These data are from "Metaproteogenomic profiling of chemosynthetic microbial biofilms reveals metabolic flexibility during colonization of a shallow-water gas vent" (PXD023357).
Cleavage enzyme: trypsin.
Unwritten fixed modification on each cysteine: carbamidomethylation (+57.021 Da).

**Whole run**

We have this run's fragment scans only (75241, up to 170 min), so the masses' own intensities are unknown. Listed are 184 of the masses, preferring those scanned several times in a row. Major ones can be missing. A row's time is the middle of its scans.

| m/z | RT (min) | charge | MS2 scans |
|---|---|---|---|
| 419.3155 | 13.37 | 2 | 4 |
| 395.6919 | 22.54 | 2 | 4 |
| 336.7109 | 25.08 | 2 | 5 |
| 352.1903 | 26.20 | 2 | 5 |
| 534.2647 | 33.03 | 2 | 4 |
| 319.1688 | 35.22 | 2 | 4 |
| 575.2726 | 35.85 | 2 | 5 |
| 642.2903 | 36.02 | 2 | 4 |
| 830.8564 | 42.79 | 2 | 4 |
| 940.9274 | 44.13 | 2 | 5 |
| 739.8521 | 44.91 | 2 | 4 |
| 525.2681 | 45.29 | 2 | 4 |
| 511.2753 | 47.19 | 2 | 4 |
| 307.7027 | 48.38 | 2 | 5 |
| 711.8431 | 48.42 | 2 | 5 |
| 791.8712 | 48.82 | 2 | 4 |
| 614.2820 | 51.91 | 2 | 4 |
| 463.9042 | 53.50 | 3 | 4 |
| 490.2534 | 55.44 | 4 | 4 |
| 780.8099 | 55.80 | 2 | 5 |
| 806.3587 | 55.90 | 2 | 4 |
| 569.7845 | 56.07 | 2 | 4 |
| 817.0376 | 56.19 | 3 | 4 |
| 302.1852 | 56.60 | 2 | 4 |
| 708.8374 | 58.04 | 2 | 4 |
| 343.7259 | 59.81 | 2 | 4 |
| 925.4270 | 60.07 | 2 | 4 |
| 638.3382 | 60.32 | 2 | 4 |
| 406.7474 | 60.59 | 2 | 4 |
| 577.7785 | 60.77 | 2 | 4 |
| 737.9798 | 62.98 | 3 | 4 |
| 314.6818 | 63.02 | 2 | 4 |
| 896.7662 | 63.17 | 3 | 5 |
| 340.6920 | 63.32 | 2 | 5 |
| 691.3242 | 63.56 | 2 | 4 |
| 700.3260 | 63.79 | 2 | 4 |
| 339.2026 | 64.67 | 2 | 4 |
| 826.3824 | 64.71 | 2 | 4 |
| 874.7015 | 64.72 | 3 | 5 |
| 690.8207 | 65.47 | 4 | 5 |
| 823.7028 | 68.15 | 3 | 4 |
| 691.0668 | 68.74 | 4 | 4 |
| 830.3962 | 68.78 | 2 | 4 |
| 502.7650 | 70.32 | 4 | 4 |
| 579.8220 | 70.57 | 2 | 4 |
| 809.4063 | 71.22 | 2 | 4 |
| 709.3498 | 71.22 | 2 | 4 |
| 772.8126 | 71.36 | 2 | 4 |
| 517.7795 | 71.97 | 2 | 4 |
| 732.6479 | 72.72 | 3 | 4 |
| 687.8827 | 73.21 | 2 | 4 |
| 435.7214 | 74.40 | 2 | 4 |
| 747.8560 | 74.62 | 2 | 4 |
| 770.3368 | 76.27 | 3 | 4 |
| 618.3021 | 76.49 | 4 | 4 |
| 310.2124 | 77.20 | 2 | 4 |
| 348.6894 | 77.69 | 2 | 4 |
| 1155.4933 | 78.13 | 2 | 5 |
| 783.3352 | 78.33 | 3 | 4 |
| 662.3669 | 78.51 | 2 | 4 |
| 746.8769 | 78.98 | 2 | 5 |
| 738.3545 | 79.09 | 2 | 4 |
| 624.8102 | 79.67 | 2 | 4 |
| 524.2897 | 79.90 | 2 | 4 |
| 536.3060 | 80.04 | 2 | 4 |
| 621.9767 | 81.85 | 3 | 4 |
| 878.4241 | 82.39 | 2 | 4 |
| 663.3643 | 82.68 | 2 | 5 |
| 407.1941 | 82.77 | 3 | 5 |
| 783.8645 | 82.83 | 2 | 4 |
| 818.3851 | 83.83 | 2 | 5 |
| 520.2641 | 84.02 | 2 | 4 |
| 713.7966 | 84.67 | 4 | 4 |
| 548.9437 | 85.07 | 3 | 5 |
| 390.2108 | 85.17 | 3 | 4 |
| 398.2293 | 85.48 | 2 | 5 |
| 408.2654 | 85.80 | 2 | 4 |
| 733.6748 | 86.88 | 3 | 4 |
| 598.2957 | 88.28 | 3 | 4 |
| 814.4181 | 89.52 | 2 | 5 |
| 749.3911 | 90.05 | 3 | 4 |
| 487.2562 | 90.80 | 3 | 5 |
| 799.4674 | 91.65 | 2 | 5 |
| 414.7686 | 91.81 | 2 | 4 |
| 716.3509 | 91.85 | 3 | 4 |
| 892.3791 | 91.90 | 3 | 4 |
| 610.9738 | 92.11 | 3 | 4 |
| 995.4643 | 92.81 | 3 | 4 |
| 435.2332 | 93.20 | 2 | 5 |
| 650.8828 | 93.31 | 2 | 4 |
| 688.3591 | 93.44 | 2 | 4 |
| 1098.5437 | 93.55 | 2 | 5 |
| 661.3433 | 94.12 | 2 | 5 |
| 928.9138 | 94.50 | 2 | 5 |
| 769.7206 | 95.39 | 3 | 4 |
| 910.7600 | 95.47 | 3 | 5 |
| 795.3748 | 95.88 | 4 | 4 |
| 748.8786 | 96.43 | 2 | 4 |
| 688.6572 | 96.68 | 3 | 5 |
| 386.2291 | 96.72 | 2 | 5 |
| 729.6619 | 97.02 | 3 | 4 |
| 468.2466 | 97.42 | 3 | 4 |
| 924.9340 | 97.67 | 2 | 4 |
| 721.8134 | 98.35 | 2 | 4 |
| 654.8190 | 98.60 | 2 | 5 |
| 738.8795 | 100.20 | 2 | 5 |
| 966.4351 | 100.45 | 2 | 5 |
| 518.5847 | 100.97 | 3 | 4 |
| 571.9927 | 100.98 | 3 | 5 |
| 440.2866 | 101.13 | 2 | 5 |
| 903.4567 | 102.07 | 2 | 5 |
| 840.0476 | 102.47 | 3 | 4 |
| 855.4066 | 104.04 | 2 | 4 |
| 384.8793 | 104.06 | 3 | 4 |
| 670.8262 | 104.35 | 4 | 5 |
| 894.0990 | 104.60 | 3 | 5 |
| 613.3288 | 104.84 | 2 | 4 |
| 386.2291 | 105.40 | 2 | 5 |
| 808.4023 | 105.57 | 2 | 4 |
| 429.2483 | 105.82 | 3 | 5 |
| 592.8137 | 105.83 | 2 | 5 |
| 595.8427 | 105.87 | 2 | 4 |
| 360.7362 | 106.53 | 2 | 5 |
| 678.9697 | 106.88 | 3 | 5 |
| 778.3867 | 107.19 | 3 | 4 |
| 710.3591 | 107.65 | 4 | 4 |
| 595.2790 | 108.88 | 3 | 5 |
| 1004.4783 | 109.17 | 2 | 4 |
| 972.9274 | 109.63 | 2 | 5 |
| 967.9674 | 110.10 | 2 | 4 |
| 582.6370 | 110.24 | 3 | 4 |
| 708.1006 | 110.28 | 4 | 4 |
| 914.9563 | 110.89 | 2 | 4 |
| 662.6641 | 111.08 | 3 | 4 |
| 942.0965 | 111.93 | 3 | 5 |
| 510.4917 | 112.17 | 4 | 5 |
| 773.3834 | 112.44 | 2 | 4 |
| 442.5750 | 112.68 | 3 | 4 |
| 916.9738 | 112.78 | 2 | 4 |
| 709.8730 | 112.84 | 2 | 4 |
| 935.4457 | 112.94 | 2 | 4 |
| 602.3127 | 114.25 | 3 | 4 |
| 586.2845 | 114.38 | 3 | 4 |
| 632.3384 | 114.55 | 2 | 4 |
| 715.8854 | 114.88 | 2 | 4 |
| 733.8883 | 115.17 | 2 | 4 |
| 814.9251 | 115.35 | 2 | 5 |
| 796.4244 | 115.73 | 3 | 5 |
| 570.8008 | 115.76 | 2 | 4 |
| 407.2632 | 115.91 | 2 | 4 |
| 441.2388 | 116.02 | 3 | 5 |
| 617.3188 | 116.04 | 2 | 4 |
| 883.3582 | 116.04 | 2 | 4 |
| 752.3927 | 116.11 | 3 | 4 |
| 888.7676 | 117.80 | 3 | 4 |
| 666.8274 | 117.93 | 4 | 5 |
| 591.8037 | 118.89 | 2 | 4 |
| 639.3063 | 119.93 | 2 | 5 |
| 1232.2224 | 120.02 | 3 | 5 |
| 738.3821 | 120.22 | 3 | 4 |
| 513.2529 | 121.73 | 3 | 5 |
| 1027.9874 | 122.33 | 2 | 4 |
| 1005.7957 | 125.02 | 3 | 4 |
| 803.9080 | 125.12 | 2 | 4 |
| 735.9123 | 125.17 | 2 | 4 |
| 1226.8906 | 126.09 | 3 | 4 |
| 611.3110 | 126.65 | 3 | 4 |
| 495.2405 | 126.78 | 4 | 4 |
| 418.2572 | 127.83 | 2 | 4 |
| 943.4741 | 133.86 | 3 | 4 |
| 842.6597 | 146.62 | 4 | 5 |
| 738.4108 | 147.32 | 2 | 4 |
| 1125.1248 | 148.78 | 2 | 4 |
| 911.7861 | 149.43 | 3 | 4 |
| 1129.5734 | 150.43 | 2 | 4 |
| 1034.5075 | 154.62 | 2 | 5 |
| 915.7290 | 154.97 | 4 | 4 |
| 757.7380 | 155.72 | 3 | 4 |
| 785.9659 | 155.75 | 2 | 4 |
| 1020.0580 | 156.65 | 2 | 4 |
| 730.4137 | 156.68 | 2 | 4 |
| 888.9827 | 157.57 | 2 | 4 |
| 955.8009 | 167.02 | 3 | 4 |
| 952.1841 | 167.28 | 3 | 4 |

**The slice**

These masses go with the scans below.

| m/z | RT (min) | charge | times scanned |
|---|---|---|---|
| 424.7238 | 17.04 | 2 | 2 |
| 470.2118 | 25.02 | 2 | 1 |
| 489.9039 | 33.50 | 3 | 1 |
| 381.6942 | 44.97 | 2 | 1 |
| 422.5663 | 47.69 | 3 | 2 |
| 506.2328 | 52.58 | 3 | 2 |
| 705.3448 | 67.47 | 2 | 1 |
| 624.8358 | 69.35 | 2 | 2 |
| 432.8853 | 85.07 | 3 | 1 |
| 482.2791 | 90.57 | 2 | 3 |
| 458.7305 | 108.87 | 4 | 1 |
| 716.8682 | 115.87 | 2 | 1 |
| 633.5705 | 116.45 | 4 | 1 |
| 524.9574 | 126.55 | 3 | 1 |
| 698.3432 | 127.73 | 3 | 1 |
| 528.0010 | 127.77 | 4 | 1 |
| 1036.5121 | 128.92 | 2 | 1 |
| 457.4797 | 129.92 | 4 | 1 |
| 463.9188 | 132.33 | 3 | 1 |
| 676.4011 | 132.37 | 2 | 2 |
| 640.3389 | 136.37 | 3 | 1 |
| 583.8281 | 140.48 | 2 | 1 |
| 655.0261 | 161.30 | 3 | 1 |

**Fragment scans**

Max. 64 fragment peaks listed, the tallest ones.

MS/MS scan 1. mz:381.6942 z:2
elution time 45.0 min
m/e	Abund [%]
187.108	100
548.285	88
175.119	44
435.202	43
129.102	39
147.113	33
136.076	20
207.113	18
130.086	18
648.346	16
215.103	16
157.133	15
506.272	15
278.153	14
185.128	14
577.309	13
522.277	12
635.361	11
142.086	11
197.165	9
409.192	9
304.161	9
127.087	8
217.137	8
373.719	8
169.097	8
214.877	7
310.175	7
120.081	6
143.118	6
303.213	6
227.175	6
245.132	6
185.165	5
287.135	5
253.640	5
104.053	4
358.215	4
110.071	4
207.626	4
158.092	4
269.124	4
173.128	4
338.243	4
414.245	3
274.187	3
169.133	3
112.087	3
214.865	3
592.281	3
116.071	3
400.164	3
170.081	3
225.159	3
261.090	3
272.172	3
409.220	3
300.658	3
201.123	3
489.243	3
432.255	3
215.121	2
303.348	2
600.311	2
Fragment annotation: -
Likeliest peptide: no confident match

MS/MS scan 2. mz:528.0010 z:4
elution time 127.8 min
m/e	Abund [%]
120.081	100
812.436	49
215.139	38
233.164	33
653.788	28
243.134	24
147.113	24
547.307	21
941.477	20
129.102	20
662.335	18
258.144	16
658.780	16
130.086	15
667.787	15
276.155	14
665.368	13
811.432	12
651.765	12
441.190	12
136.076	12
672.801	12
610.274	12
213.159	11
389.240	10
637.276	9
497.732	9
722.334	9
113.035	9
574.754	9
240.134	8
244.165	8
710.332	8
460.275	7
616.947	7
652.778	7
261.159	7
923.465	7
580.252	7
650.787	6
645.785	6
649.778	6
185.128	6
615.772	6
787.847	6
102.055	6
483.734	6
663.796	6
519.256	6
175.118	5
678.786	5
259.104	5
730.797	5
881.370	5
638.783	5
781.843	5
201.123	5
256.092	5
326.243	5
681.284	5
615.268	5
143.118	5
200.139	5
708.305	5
Fragment annotation: 147.113 y1 +K; 276.155 y2 +E; 389.240 y3 +I; 460.275 y4 +A; 547.307 y5 +S; 637.276 y13++; 672.801 y14++ +A; 722.334 y15++ +V; 261.159 b2 +FL; 519.256 b5 +GNS; 923.465 b9; 129.102 y1-H2O; 130.086 y1-NH3; 258.144 y2-H2O; 663.796 y14-H2O++; 233.164 a2; 259.104 internal GNS; 102.055 imm E; 120.081 imm F
Likeliest peptide: FLGNSFVASGGTASLDSAIEK with a calcium ion in place of two protons (+37.947 Da) (unlocalised)
Confidence in the match: 90%

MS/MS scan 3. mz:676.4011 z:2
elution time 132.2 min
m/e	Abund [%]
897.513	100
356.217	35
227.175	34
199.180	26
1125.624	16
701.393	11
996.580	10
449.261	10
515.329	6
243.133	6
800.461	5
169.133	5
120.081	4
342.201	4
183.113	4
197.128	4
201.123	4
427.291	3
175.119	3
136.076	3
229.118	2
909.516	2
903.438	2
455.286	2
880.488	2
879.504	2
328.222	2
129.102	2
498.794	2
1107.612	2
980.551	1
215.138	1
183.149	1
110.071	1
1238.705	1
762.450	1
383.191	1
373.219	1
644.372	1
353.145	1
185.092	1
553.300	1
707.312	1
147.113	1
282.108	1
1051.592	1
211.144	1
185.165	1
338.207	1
Fragment annotation: 175.119 y1 +R; 515.329 y5; 644.372 y6 +E; 701.393 y7 +G; 800.461 y8 +V; 897.513 y9 +P; 449.261 y9++; 996.580 y10 +V; 498.794 y10++; 1125.624 y11 +E; 1238.705 y12 +L; 227.175 b2 +IL; 356.217 b3 +E; 455.286 b4 +V; 879.504 y9-H2O; 880.488 y9-NH3; 1107.612 y11-H2O; 338.207 b3-H2O; 199.180 a2; 328.222 a3; 427.291 a4; 169.133 internal VP-CO; 197.128 internal VP; 201.123 internal EV-CO; 215.138 internal LE-CO; 229.118 internal EV; 243.133 internal LE; 342.201 internal LEV; 383.191 internal PVGE; 553.300 internal PVGEGL
Likeliest peptide: ILEVPVGEGLLGR
Confidence in the match: 99%

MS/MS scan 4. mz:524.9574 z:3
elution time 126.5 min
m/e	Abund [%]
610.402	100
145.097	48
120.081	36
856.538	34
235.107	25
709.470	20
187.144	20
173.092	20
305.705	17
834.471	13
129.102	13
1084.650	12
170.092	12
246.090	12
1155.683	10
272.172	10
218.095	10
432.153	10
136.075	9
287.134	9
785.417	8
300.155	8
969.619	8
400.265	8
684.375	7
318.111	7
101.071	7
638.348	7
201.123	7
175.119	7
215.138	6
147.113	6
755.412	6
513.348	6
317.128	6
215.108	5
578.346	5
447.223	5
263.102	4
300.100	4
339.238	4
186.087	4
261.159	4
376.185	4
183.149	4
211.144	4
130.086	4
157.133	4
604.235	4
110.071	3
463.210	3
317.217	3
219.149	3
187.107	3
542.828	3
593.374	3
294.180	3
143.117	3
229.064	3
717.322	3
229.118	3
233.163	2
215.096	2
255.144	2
Fragment annotation: 175.119 y1 +R; 272.172 y2 +P; 400.265 y3 +K; 513.348 y4 +L; 610.402 y5 +P; 305.705 y5++; 709.470 y6 +V; 856.538 y7 +F; 969.619 y8 +I; 1084.650 y9 +D; 542.828 y9++; 1155.683 y10 +A; 578.346 y10++; 173.092 b2 +TA; 287.134 b3 +N; 604.235 b6 +MAD; 717.322 b7 +I; 255.144 y2-NH3; 593.374 y5-NH3; 145.097 a2; 183.149 internal PL-CO; 186.087 internal AN; 201.123 internal DI-CO; 211.144 internal PL; 218.095 internal NM-CO; 229.118 internal DI; 233.163 internal IF-CO; 246.090 internal NM; 261.159 internal IF; 300.155 internal ADI; 317.128 internal ANM; 318.111 internal MAD; 339.238 internal PLK; 376.185 internal DIF; 432.153 internal NMAD; 447.223 internal ADIF; 120.081 imm F
Likeliest peptide: TANMADIFVPLKPR
Confidence in the match: 99%

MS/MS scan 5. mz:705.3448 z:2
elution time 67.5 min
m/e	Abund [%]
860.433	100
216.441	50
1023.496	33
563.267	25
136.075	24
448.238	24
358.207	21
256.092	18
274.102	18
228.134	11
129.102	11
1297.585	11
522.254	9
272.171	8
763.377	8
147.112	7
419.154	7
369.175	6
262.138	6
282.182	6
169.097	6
Fragment annotation: 147.112 y1 +K; 262.138 y2 +D; 448.238 y4 +SV; 563.267 y5 +D; 763.377 y7 +TV; 860.433 y8 +P; 1023.496 y9 +Y; 129.102 y1-H2O; 369.175 b4-H2O; 256.092 internal N[Deamidated]GT-H2O; 274.102 internal N[Deamidated]GT; 136.075 imm Y
Likeliest peptide: LN[Deamidated]GTYPTVDSVDK
Confidence in the match: 90%

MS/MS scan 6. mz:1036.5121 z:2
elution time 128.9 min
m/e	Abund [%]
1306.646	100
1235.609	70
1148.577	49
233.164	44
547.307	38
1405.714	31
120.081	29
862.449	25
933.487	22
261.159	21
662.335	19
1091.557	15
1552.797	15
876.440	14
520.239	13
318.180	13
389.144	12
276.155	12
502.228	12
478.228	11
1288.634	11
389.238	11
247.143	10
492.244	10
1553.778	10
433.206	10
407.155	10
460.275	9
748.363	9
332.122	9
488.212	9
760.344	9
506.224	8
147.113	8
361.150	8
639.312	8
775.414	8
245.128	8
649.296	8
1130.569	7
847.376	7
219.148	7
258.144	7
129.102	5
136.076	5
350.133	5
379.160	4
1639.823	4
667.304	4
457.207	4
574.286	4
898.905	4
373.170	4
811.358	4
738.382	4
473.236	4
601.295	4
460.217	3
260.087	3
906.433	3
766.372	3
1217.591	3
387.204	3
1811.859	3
Against scan 2, this peptide measures about 36.97 Da lighter. The peaks in common include that scan's b2, y1, y2, y3, y4 and y5.
Fragment annotation: 147.113 y1 +K; 276.155 y2 +E; 389.238 y3 +I; 460.275 y4 +A; 547.307 y5 +S; 662.335 y6 +D; 775.414 y7 +L; 862.449 y8 +S; 933.487 y9 +A; 1091.557 y11 +GT; 1148.577 y12 +G; 1235.609 y13 +S; 1306.646 y14 +A; 1405.714 y15 +V; 1639.823 y17 +SF; 1811.859 y19 +GN[Deamidated]; 906.433 y19++; 261.159 b2 +FL; 318.180 b3 +G; 433.206 b4 +N[Deamidated]; 520.239 b5 +S; 667.304 b6 +F; 766.372 b7 +V; 129.102 y1-H2O; 258.144 y2-H2O; 1130.569 y12-H2O; 1217.591 y13-H2O; 1288.634 y14-H2O; 502.228 b5-H2O; 649.296 b6-H2O; 748.363 b7-H2O; 233.164 a2; 492.244 a5; 639.312 a6; 738.382 a7; 219.148 internal FV-CO; 247.143 internal FV; 260.087 internal GN[Deamidated]S; 332.122 internal N[Deamidated]SF-H2O; 350.133 internal N[Deamidated]SF; 373.170 internal LGN[Deamidated]S; 407.155 internal GN[Deamidated]SF; 120.081 imm F
Likeliest peptide: FLGN[Deamidated]SFVASGGTASLDSAIEK
Confidence in the match: 99%

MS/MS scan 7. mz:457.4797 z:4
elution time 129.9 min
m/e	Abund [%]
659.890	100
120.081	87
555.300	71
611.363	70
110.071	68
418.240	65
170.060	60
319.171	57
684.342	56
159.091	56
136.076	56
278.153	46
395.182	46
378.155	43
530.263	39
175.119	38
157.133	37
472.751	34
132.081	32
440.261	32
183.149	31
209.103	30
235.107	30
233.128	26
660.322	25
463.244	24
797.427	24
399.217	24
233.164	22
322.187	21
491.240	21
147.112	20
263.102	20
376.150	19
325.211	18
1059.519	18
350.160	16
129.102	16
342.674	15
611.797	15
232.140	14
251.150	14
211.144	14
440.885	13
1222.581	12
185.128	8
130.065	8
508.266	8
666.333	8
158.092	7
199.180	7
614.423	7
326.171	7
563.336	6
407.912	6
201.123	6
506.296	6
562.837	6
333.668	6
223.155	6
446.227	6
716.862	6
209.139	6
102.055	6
Fragment annotation: 175.119 y1 +R; 684.342 y6; 342.674 y6++; 797.427 y7 +L; 399.217 y7++; 472.751 y8++ +F; 1059.519 y9 +D; 530.263 y9++; 1222.581 y10 +Y; 611.797 y10++; 660.322 y11++ +P; 716.862 y12++ +L; 395.182 b3 +WAH; 508.266 b4 +L; 158.092 y1-NH3; 666.333 y6-H2O; 333.668 y6-H2O++; 322.187 internal AHL; 376.150 internal PYD; 110.071 imm H; 120.081 imm F; 136.076 imm Y; 159.091 imm W
Likeliest peptide: WAHLPYDFLGHVS[Formyl]TR
Confidence in the match: 50%
Alternative assignments: WAHLPYDFLGHVST[Formyl]R, 35%
The peaks do not settle the modification site.

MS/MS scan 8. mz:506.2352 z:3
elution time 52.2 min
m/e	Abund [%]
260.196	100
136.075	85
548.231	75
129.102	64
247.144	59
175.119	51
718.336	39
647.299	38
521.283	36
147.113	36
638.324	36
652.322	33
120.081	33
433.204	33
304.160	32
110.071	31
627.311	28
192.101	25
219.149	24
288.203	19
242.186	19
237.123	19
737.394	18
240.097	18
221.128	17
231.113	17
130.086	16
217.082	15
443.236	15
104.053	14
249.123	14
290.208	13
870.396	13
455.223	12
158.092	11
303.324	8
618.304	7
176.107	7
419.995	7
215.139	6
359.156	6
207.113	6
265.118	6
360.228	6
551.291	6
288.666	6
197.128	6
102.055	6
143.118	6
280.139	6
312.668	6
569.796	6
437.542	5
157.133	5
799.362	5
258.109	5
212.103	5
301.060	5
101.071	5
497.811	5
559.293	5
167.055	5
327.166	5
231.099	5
Fragment annotation: 175.119 y1 +R; 304.160 y2 +E; 433.204 y3 +E; 548.231 y4 +D; 647.299 y5 +V; 718.336 y6 +A; 280.139 b3 +AAH; 521.283 b5 +LQ; 652.322 b6 +M; 799.362 b7 +M[Oxidation]; 870.396 b8 +A; 158.092 y1-NH3; 101.071 imm Q; 102.055 imm E; 104.053 imm M; 110.071 imm H
Likeliest peptide: AAHLQMM[Oxidation]AVDEER
Confidence in the match: 95%

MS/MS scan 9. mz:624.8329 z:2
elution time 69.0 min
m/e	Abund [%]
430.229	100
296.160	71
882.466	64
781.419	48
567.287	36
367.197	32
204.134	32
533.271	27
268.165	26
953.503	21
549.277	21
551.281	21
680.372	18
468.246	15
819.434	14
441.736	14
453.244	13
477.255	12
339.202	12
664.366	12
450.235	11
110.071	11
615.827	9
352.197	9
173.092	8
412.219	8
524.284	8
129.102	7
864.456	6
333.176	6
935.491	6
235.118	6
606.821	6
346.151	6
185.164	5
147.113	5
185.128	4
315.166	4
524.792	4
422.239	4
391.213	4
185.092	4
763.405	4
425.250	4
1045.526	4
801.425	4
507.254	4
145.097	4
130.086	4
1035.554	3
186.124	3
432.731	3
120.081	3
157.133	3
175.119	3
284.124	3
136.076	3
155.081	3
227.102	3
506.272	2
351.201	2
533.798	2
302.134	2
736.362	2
Fragment annotation: 147.113 y1 +K; 204.134 y2 +G; 333.176 y3 +E; 430.229 y4 +P; 567.287 y5 +H; 680.372 y6 +I; 781.419 y7 +T; 391.213 y7++; 882.466 y8 +T; 441.736 y8++; 953.503 y9 +A; 477.255 y9++; 533.798 y10++ +L; 296.160 b3 +[Gln->pyro-Glu]-QAL; 367.197 b4 +A; 468.246 b5 +T; 819.434 b8 +TIH; 1045.526 b10 +PE; 129.102 y1-H2O; 130.086 y1-NH3; 186.124 y2-H2O; 315.166 y3-H2O; 412.219 y4-H2O; 549.277 y5-H2O; 763.405 y7-H2O; 864.456 y8-H2O; 432.731 y8-H2O++; 935.491 y9-H2O; 524.792 y10-H2O++; 450.235 b5-H2O; 551.281 b6-H2O; 664.366 b7-H2O; 801.425 b8-H2O; 155.081 a2; 268.165 a3; 339.202 a4; 615.827 precursor-H2O++; 145.097 internal AT-CO; 157.133 internal AL-CO; 173.092 internal AT; 185.128 internal AL; 227.102 internal PE; 235.118 internal HP; 284.124 internal PEG; 352.197 internal TIH; 453.244 internal TTIH; 110.071 imm H
Likeliest peptide: [Gln->pyro-Glu]-QALATTIHPEGK
Confidence in the match: 99%

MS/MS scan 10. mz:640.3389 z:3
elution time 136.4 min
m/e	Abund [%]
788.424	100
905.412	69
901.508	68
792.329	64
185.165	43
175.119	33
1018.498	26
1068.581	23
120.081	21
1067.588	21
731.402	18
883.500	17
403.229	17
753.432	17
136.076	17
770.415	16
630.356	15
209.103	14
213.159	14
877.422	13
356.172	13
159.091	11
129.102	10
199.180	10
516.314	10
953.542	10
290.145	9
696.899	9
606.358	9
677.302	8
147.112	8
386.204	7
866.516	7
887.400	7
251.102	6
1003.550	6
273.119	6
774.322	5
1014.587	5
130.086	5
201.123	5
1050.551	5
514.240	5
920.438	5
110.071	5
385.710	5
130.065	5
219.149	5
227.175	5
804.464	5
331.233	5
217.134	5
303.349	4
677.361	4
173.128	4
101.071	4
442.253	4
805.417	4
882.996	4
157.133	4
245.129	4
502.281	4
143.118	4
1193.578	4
Fragment annotation: 175.119 y1 +R; 290.145 y2 +D; 403.229 y3 +I; 516.314 y4 +L; 630.356 y5 +N; 731.402 y6 +T; 788.424 y7 +G; 901.508 y8 +L; 1014.587 y9 +I; 209.103 b2 +AH; 356.172 b3 +F; 514.240 b5 +TG; 677.302 b6 +Y; 792.329 b7 +D; 905.412 b8 +L; 1018.498 b9 +I; 273.119 y2-NH3; 386.204 y3-NH3; 770.415 y7-H2O; 385.710 y7-H2O++; 883.500 y8-H2O; 442.253 y8-H2O++; 774.322 b7-H2O; 887.400 b8-H2O; 877.422 a8; 199.180 internal LI-CO; 227.175 internal LI; 110.071 imm H; 120.081 imm F; 136.076 imm Y
Likeliest peptide: AHFTGYDLILGTNLIDR
Confidence in the match: 99%
Further peaks fit a co-eluting peptide: LVNSLFFQALK/2 at m/z 640.37, with 147.112 y1; 213.159 b2; 331.233 y3; 606.358 y5; 753.432 y6; 866.516 y7; 953.542 y8; 1067.588 y9

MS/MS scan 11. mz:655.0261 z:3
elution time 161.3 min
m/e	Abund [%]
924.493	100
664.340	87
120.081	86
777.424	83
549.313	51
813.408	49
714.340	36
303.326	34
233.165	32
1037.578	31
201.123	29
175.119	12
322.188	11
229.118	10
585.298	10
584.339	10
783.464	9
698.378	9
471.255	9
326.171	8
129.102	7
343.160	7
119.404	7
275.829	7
Fragment annotation: 175.119 y1 +R; 322.188 y2 +F; 549.313 y4 +NI; 664.340 y5 +D; 777.424 y6 +I; 924.493 y7 +F; 1037.578 y8 +L; 585.298 b5; 714.340 b6 +E; 813.408 b7 +V; 201.123 internal EV-CO; 229.118 internal EV; 343.160 internal IDN; 120.081 imm F
Likeliest peptide: DVNKQEVLLFIDNIFR
Confidence in the match: 99%

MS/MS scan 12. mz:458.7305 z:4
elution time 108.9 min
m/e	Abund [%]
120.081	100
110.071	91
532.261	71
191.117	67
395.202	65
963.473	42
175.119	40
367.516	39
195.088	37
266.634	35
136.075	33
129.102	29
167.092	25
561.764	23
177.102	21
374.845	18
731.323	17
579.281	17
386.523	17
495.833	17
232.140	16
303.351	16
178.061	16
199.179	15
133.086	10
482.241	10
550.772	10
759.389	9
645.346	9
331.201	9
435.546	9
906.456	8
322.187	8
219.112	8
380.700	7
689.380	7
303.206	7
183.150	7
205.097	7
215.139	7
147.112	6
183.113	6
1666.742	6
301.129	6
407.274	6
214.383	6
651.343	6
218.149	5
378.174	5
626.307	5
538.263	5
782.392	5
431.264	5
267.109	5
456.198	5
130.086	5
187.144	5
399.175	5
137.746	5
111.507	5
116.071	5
Fragment annotation: 175.119 y1 +R; 232.140 y2 +G; 395.202 y3 +Y; 532.261 y4 +H; 266.634 y4++; 645.346 y5 +I; 759.389 y6 +N; 906.456 y7 +F; 963.473 y8 +G; 482.241 y8++; 550.772 y9++ +H; 367.516 y9+++; 579.281 y10++ +G; 386.523 y10+++; 435.546 y11+++ +F; 378.174 y3-NH3; 167.092 internal GH-CO; 177.102 internal FG-CO; 187.144 internal TI-CO; 191.117 internal AF-CO; 195.088 internal GH; 205.097 internal FG; 215.139 internal TI; 219.112 internal AF; 301.129 internal HY; 399.175 internal FGHG; 456.198 internal HGFN; 110.071 imm H; 120.081 imm F; 136.075 imm Y
Likeliest peptide: NGATIAFGHGFNIHYGR
Confidence in the match: 99%

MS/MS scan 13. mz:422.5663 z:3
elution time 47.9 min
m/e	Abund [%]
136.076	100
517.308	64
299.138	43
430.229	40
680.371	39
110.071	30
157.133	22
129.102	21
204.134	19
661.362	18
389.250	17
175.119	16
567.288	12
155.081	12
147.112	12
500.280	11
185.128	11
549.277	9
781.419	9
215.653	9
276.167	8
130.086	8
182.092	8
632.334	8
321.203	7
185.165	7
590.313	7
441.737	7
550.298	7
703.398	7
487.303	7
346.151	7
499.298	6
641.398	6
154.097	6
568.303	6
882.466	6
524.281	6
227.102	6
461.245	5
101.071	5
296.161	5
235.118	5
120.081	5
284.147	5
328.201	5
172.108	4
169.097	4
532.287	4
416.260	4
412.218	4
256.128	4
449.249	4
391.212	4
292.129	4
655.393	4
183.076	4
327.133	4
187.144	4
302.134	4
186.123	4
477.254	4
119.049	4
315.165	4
Relative to scan 9, this peptide measures about 17.03 Da heavier. Shared peaks include that scan's y4, y5, y6, y7, y7++, y8, y8++ and y9++.
Fragment annotation: 147.112 y1 +K; 204.134 y2 +G; 430.229 y4 +PE; 567.288 y5 +H; 284.147 y5++; 680.371 y6 +I; 781.419 y7 +T; 391.212 y7++; 882.466 y8 +T; 441.737 y8++; 477.254 y9++ +A; 129.102 y1-H2O; 130.086 y1-NH3; 186.123 y2-H2O; 315.165 y3-H2O; 412.218 y4-H2O; 549.277 y5-H2O; 182.092 b2-H2O; 183.076 b2-NH3; 296.161 b3-NH3; 568.303 b6-H2O; 101.071 a1; 172.108 a2; 449.249 internal TIHP; 110.071 imm H
Likeliest peptide: QALATTIHPEGK
Confidence in the match: 99%

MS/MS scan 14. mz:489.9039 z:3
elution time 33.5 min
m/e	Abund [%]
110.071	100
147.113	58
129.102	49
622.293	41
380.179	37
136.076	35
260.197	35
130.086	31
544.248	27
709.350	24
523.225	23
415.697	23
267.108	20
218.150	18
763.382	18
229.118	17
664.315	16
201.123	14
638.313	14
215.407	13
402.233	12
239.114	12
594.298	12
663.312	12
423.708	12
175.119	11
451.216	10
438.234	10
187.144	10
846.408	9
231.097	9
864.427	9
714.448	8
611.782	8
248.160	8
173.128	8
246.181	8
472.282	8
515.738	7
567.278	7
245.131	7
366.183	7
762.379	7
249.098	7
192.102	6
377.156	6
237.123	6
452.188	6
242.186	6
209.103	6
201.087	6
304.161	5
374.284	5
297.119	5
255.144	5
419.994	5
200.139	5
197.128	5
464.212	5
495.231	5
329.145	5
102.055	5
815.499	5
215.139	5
Fragment annotation: 147.113 y1 +K; 218.150 y2 +A; 438.234 y4 +GY; 567.278 y5 +E; 638.313 y6 +A; 709.350 y7 +A; 846.408 y8 +H; 423.708 y8++; 267.108 b2 +HE; 452.188 b4 +QG; 523.225 b5 +A; 622.293 b6 +V; 380.179 b7++ +H; 415.697 b8++ +A; 451.216 b9++ +A; 515.738 b10++ +E; 544.248 b11++ +G; 129.102 y1-H2O; 130.086 y1-NH3; 200.139 y2-H2O; 201.123 y2-NH3; 249.098 b2-H2O; 377.156 b3-H2O; 239.114 a2; 495.231 a5; 594.298 a6; 201.087 internal AE; 209.103 internal HA; 329.145 internal AAEG; 102.055 imm E; 110.071 imm H; 136.076 imm Y
Likeliest peptide: HEQGAVHAAEGYAK
Confidence in the match: 99%

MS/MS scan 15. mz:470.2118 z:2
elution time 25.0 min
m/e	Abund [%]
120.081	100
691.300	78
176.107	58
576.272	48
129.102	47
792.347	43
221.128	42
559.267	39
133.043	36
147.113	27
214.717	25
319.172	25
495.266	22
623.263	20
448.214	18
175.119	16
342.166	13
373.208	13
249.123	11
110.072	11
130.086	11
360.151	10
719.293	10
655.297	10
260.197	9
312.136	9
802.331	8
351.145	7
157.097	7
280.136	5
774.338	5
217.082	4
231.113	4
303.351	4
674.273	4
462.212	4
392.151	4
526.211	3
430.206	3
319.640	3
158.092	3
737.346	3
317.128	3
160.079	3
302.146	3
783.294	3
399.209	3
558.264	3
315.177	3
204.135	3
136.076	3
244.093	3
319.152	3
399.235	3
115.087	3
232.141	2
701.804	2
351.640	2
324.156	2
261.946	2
Fragment annotation: 175.119 y1 +R; 232.141 y2 +G; 319.172 y3 +S; 448.214 y4 +E; 576.272 y5 +Q; 691.300 y6 +D; 792.347 y7 +T; 249.123 b2 +FT; 158.092 y1-NH3; 302.146 y3-NH3; 430.206 y4-H2O; 558.264 y5-H2O; 674.273 y6-NH3; 774.338 y7-H2O; 231.113 b2-H2O; 221.128 a2; 217.082 internal TD; 244.093 internal DQ; 120.081 imm F
Likeliest peptide: FTDQESGR
Confidence in the match: 99%

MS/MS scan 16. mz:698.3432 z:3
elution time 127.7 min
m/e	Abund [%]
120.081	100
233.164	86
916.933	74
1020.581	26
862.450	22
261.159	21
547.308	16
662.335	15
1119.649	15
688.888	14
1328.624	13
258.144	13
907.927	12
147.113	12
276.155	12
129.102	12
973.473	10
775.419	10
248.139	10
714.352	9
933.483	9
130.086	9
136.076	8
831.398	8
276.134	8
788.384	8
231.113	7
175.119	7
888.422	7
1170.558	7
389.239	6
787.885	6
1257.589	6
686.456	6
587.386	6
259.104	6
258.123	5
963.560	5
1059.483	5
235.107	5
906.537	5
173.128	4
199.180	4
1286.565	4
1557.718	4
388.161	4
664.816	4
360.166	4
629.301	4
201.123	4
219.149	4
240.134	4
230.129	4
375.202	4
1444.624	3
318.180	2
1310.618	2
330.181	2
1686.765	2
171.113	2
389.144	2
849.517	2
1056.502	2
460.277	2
Fragment annotation: -
Likeliest peptide: no reliable match

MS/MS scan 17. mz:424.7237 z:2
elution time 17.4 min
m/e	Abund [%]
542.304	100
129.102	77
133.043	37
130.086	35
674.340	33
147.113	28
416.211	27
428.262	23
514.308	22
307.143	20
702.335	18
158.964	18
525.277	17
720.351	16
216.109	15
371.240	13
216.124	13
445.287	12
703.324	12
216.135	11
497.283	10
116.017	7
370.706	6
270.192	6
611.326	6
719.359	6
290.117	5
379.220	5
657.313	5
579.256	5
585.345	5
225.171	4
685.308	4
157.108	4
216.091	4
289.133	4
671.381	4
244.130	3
Fragment annotation: 147.113 y1 +K; 307.143 y2 +C; 579.256 y5 +TGN; 270.192 b2 +RL; 371.240 b3 +T; 428.262 b4 +G; 542.304 b5 +N; 702.335 b6 +C; 129.102 y1-H2O; 130.086 y1-NH3; 289.133 y2-H2O; 290.117 y2-NH3; 525.277 b5-NH3; 685.308 b6-NH3; 514.308 a5; 674.340 a6; 416.211 precursor-NH3++; 133.043 imm C(cam)
Likeliest peptide: RLTGNCK
Confidence in the match: 80%

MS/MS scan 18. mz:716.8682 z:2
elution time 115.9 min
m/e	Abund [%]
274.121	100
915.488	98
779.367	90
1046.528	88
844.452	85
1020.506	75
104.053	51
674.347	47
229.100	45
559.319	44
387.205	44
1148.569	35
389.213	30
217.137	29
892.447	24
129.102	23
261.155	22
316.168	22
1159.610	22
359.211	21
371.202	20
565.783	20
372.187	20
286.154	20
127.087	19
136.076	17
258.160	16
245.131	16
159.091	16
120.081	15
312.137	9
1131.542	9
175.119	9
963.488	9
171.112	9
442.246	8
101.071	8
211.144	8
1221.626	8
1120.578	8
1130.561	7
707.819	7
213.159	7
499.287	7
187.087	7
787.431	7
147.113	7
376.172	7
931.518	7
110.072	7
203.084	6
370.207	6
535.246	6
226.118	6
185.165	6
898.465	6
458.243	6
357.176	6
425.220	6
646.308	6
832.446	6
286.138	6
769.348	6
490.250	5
Fragment annotation: 147.113 y1 +K; 261.155 y2 +N; 389.213 y3 +Q; 559.319 y5 +GI; 674.347 y6 +D; 787.431 y7 +L; 844.452 y8 +G; 915.488 y9 +A; 458.243 y9++; 1046.528 y10 +M; 1159.610 y11 +L; 274.121 b3 +AAM; 387.205 b4 +L; 646.308 b7 +MAG; 129.102 y1-H2O; 371.202 y3-H2O; 372.187 y3-NH3; 898.465 y9-NH3; 359.211 a4; 171.112 internal GL; 203.084 internal AM; 217.137 internal ML-CO; 245.131 internal ML; 286.138 internal GLD; 316.168 internal AML; 357.176 internal AGLD; 376.172 internal MLM; 101.071 imm Q; 104.053 imm M
Likeliest peptide: AAMLMAGLDGIQNK
Confidence in the match: 99%

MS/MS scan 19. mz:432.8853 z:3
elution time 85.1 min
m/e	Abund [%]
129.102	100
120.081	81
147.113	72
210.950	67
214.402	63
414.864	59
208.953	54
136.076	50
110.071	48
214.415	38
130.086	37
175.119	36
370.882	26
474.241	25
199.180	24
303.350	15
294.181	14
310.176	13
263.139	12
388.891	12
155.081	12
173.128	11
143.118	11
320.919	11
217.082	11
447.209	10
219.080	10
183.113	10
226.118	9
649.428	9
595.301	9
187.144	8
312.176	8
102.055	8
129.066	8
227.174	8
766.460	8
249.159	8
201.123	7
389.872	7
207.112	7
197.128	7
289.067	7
Fragment annotation: -
Likeliest peptide: no peptide assigned

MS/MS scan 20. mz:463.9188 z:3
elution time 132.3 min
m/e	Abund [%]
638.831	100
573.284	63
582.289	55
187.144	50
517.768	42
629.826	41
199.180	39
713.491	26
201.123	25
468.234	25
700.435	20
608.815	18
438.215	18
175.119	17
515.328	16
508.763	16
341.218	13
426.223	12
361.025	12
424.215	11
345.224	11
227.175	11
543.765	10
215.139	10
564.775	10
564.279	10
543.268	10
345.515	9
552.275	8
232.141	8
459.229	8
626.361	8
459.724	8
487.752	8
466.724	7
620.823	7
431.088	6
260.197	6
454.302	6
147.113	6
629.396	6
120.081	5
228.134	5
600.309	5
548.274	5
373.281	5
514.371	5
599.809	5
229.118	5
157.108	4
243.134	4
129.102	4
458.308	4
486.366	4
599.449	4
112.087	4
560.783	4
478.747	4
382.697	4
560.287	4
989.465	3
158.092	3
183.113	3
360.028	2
Relative to scan 3, this peptide measures about 37.95 Da heavier. Recurring here: scan 3's b2, y1 and y5. Moved by the same mass, divided by the ion's charge: that scan's y9++ to 468.234, y10++ to 517.768.
Fragment annotation: 175.119 y1 +R; 232.141 y2 +G; 345.224 y3 +L; 458.308 y4 +L; 515.328 y5 +G; 468.234 y9++; 517.768 y10++ +V; 345.515 y10+++; 582.289 y11++ +E; 638.831 y12++ +L; 426.223 y12+++; 227.175 b2 +IL; 157.108 y1-H2O; 158.092 y1-NH3; 459.229 y9-H2O++; 459.724 y9-NH3++; 508.763 y10-H2O++; 573.284 y11-H2O++; 629.826 y12-H2O++; 199.180 a2; 201.123 internal EV-CO; 215.139 internal LE-CO; 229.118 internal EV; 243.134 internal LE; 341.218 internal GLLG; 112.087 imm R-NH3
Likeliest peptide: ILEVPVGEGLLGR with a calcium ion in place of two protons (+37.947 Da) (unlocalised)
Confidence in the match: 90%

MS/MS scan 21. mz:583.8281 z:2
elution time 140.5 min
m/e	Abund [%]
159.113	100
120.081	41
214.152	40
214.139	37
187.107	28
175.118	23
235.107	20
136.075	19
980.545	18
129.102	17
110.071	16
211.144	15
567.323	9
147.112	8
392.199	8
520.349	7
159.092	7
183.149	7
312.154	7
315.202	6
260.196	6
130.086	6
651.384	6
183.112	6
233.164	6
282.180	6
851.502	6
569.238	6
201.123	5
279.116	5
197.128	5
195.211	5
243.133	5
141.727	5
Fragment annotation: 147.112 y1 +K; 260.196 y2 +L; 520.349 y4 +FI; 651.384 y5 +M; 851.502 y7 +SI; 980.545 y8 +E; 187.107 b2 +SV; 129.102 y1-H2O; 130.086 y1-NH3; 159.113 a2; 183.112 internal SI-H2O; 201.123 internal SI; 279.116 internal MF; 392.199 internal IMF; 120.081 imm F
Likeliest peptide: SVESIMFILK
Confidence in the match: 95%

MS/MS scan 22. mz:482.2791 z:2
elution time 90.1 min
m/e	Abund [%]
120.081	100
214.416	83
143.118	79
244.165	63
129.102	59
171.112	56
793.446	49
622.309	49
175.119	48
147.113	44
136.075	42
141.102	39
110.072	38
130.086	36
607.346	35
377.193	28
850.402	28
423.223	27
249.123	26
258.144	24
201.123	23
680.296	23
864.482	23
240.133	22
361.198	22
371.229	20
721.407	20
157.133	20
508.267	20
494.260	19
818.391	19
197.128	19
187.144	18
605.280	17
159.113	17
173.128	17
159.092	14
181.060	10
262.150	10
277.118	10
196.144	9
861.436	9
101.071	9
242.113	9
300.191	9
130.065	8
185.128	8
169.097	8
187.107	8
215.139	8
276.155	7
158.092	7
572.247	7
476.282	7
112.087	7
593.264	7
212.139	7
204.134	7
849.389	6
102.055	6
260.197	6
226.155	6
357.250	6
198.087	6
Fragment annotation: 147.113 y1 +K; 276.155 y2 +E; 423.223 y3 +F; 494.260 y4 +A; 607.346 y5 +L; 793.446 y7 +SV; 864.482 y8 +A; 171.112 b2 +VA; 258.144 b3 +S; 129.102 y1-H2O; 130.086 y1-NH3; 240.133 b3-H2O; 143.118 a2; 300.191 internal SVL; 371.229 internal ASVL; 102.055 imm E; 120.081 imm F
Likeliest peptide: VASVLAFEK
Confidence in the match: 99%

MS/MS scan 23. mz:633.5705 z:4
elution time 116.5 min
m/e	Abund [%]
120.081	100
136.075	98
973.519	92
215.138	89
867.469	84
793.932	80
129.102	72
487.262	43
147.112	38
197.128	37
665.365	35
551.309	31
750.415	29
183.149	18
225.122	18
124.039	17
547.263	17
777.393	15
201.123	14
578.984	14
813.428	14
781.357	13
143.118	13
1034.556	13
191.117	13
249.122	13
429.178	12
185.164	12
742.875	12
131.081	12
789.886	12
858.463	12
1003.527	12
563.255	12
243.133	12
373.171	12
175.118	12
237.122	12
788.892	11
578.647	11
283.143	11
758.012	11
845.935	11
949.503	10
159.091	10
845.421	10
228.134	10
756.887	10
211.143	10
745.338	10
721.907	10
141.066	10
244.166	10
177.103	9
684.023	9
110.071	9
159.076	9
Fragment annotation: 147.112 y1 +K; 973.519 y9; 487.262 y9++; 551.309 y10++ +K; 665.365 y12++ +DI; 721.907 y13++ +I; 750.415 y14++ +G; 793.932 y15++ +S; 867.469 y16++ +F; 578.647 y16+++; 243.133 b2 +EL; 129.102 y1-H2O; 858.463 y8-H2O; 225.122 b2-H2O; 429.178 b4-H2O; 215.138 a2; 373.171 internal SGID; 120.081 imm F; 136.075 imm Y; 578.984 y16+++ M+1
Likeliest peptide: ELGM[Oxidation]STYFSGIDIKPGRPTNFGK
Confidence in the match: 90%

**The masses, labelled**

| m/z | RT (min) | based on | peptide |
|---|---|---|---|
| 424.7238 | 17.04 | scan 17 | RLTGNCK (uncertain) |
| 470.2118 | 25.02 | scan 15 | FTDQESGR |
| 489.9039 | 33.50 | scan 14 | HEQGAVHAAEGYAK |
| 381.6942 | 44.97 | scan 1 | no label |
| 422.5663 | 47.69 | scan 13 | QALATTIHPEGK |
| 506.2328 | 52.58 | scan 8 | AAHLQMM[Oxidation]AVDEER |
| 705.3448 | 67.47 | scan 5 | LN[Deamidated]GTYPTVDSVDK |
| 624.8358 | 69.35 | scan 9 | [Gln->pyro-Glu]-QALATTIHPEGK |
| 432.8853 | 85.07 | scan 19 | no label |
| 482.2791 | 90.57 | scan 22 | VASVLAFEK |
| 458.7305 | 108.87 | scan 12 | NGATIAFGHGFNIHYGR |
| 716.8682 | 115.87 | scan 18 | AAMLMAGLDGIQNK |
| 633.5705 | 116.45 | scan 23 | ELGM[Oxidation]STYFSGIDIKPGRPTNFGK |
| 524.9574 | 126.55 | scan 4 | TANMADIFVPLKPR |
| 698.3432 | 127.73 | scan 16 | no label |
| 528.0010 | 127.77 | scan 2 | FLGNSFVASGGTASLDSAIEK, carrying a calcium ion in place of two protons (+37.947 Da) at an undetermined site |
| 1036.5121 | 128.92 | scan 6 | FLGN[Deamidated]SFVASGGTASLDSAIEK |
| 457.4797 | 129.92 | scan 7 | WAHLPYDFLGHVS[Formyl]TR (site uncertain) |
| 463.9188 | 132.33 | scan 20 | ILEVPVGEGLLGR with a calcium ion in place of two protons (+37.947 Da); the site is not settled |
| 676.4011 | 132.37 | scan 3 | ILEVPVGEGLLGR |
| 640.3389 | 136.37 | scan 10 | AHFTGYDLILGTNLIDR |
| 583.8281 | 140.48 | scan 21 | SVESIMFILK |
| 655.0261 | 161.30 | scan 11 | DVNKQEVLLFIDNIFR |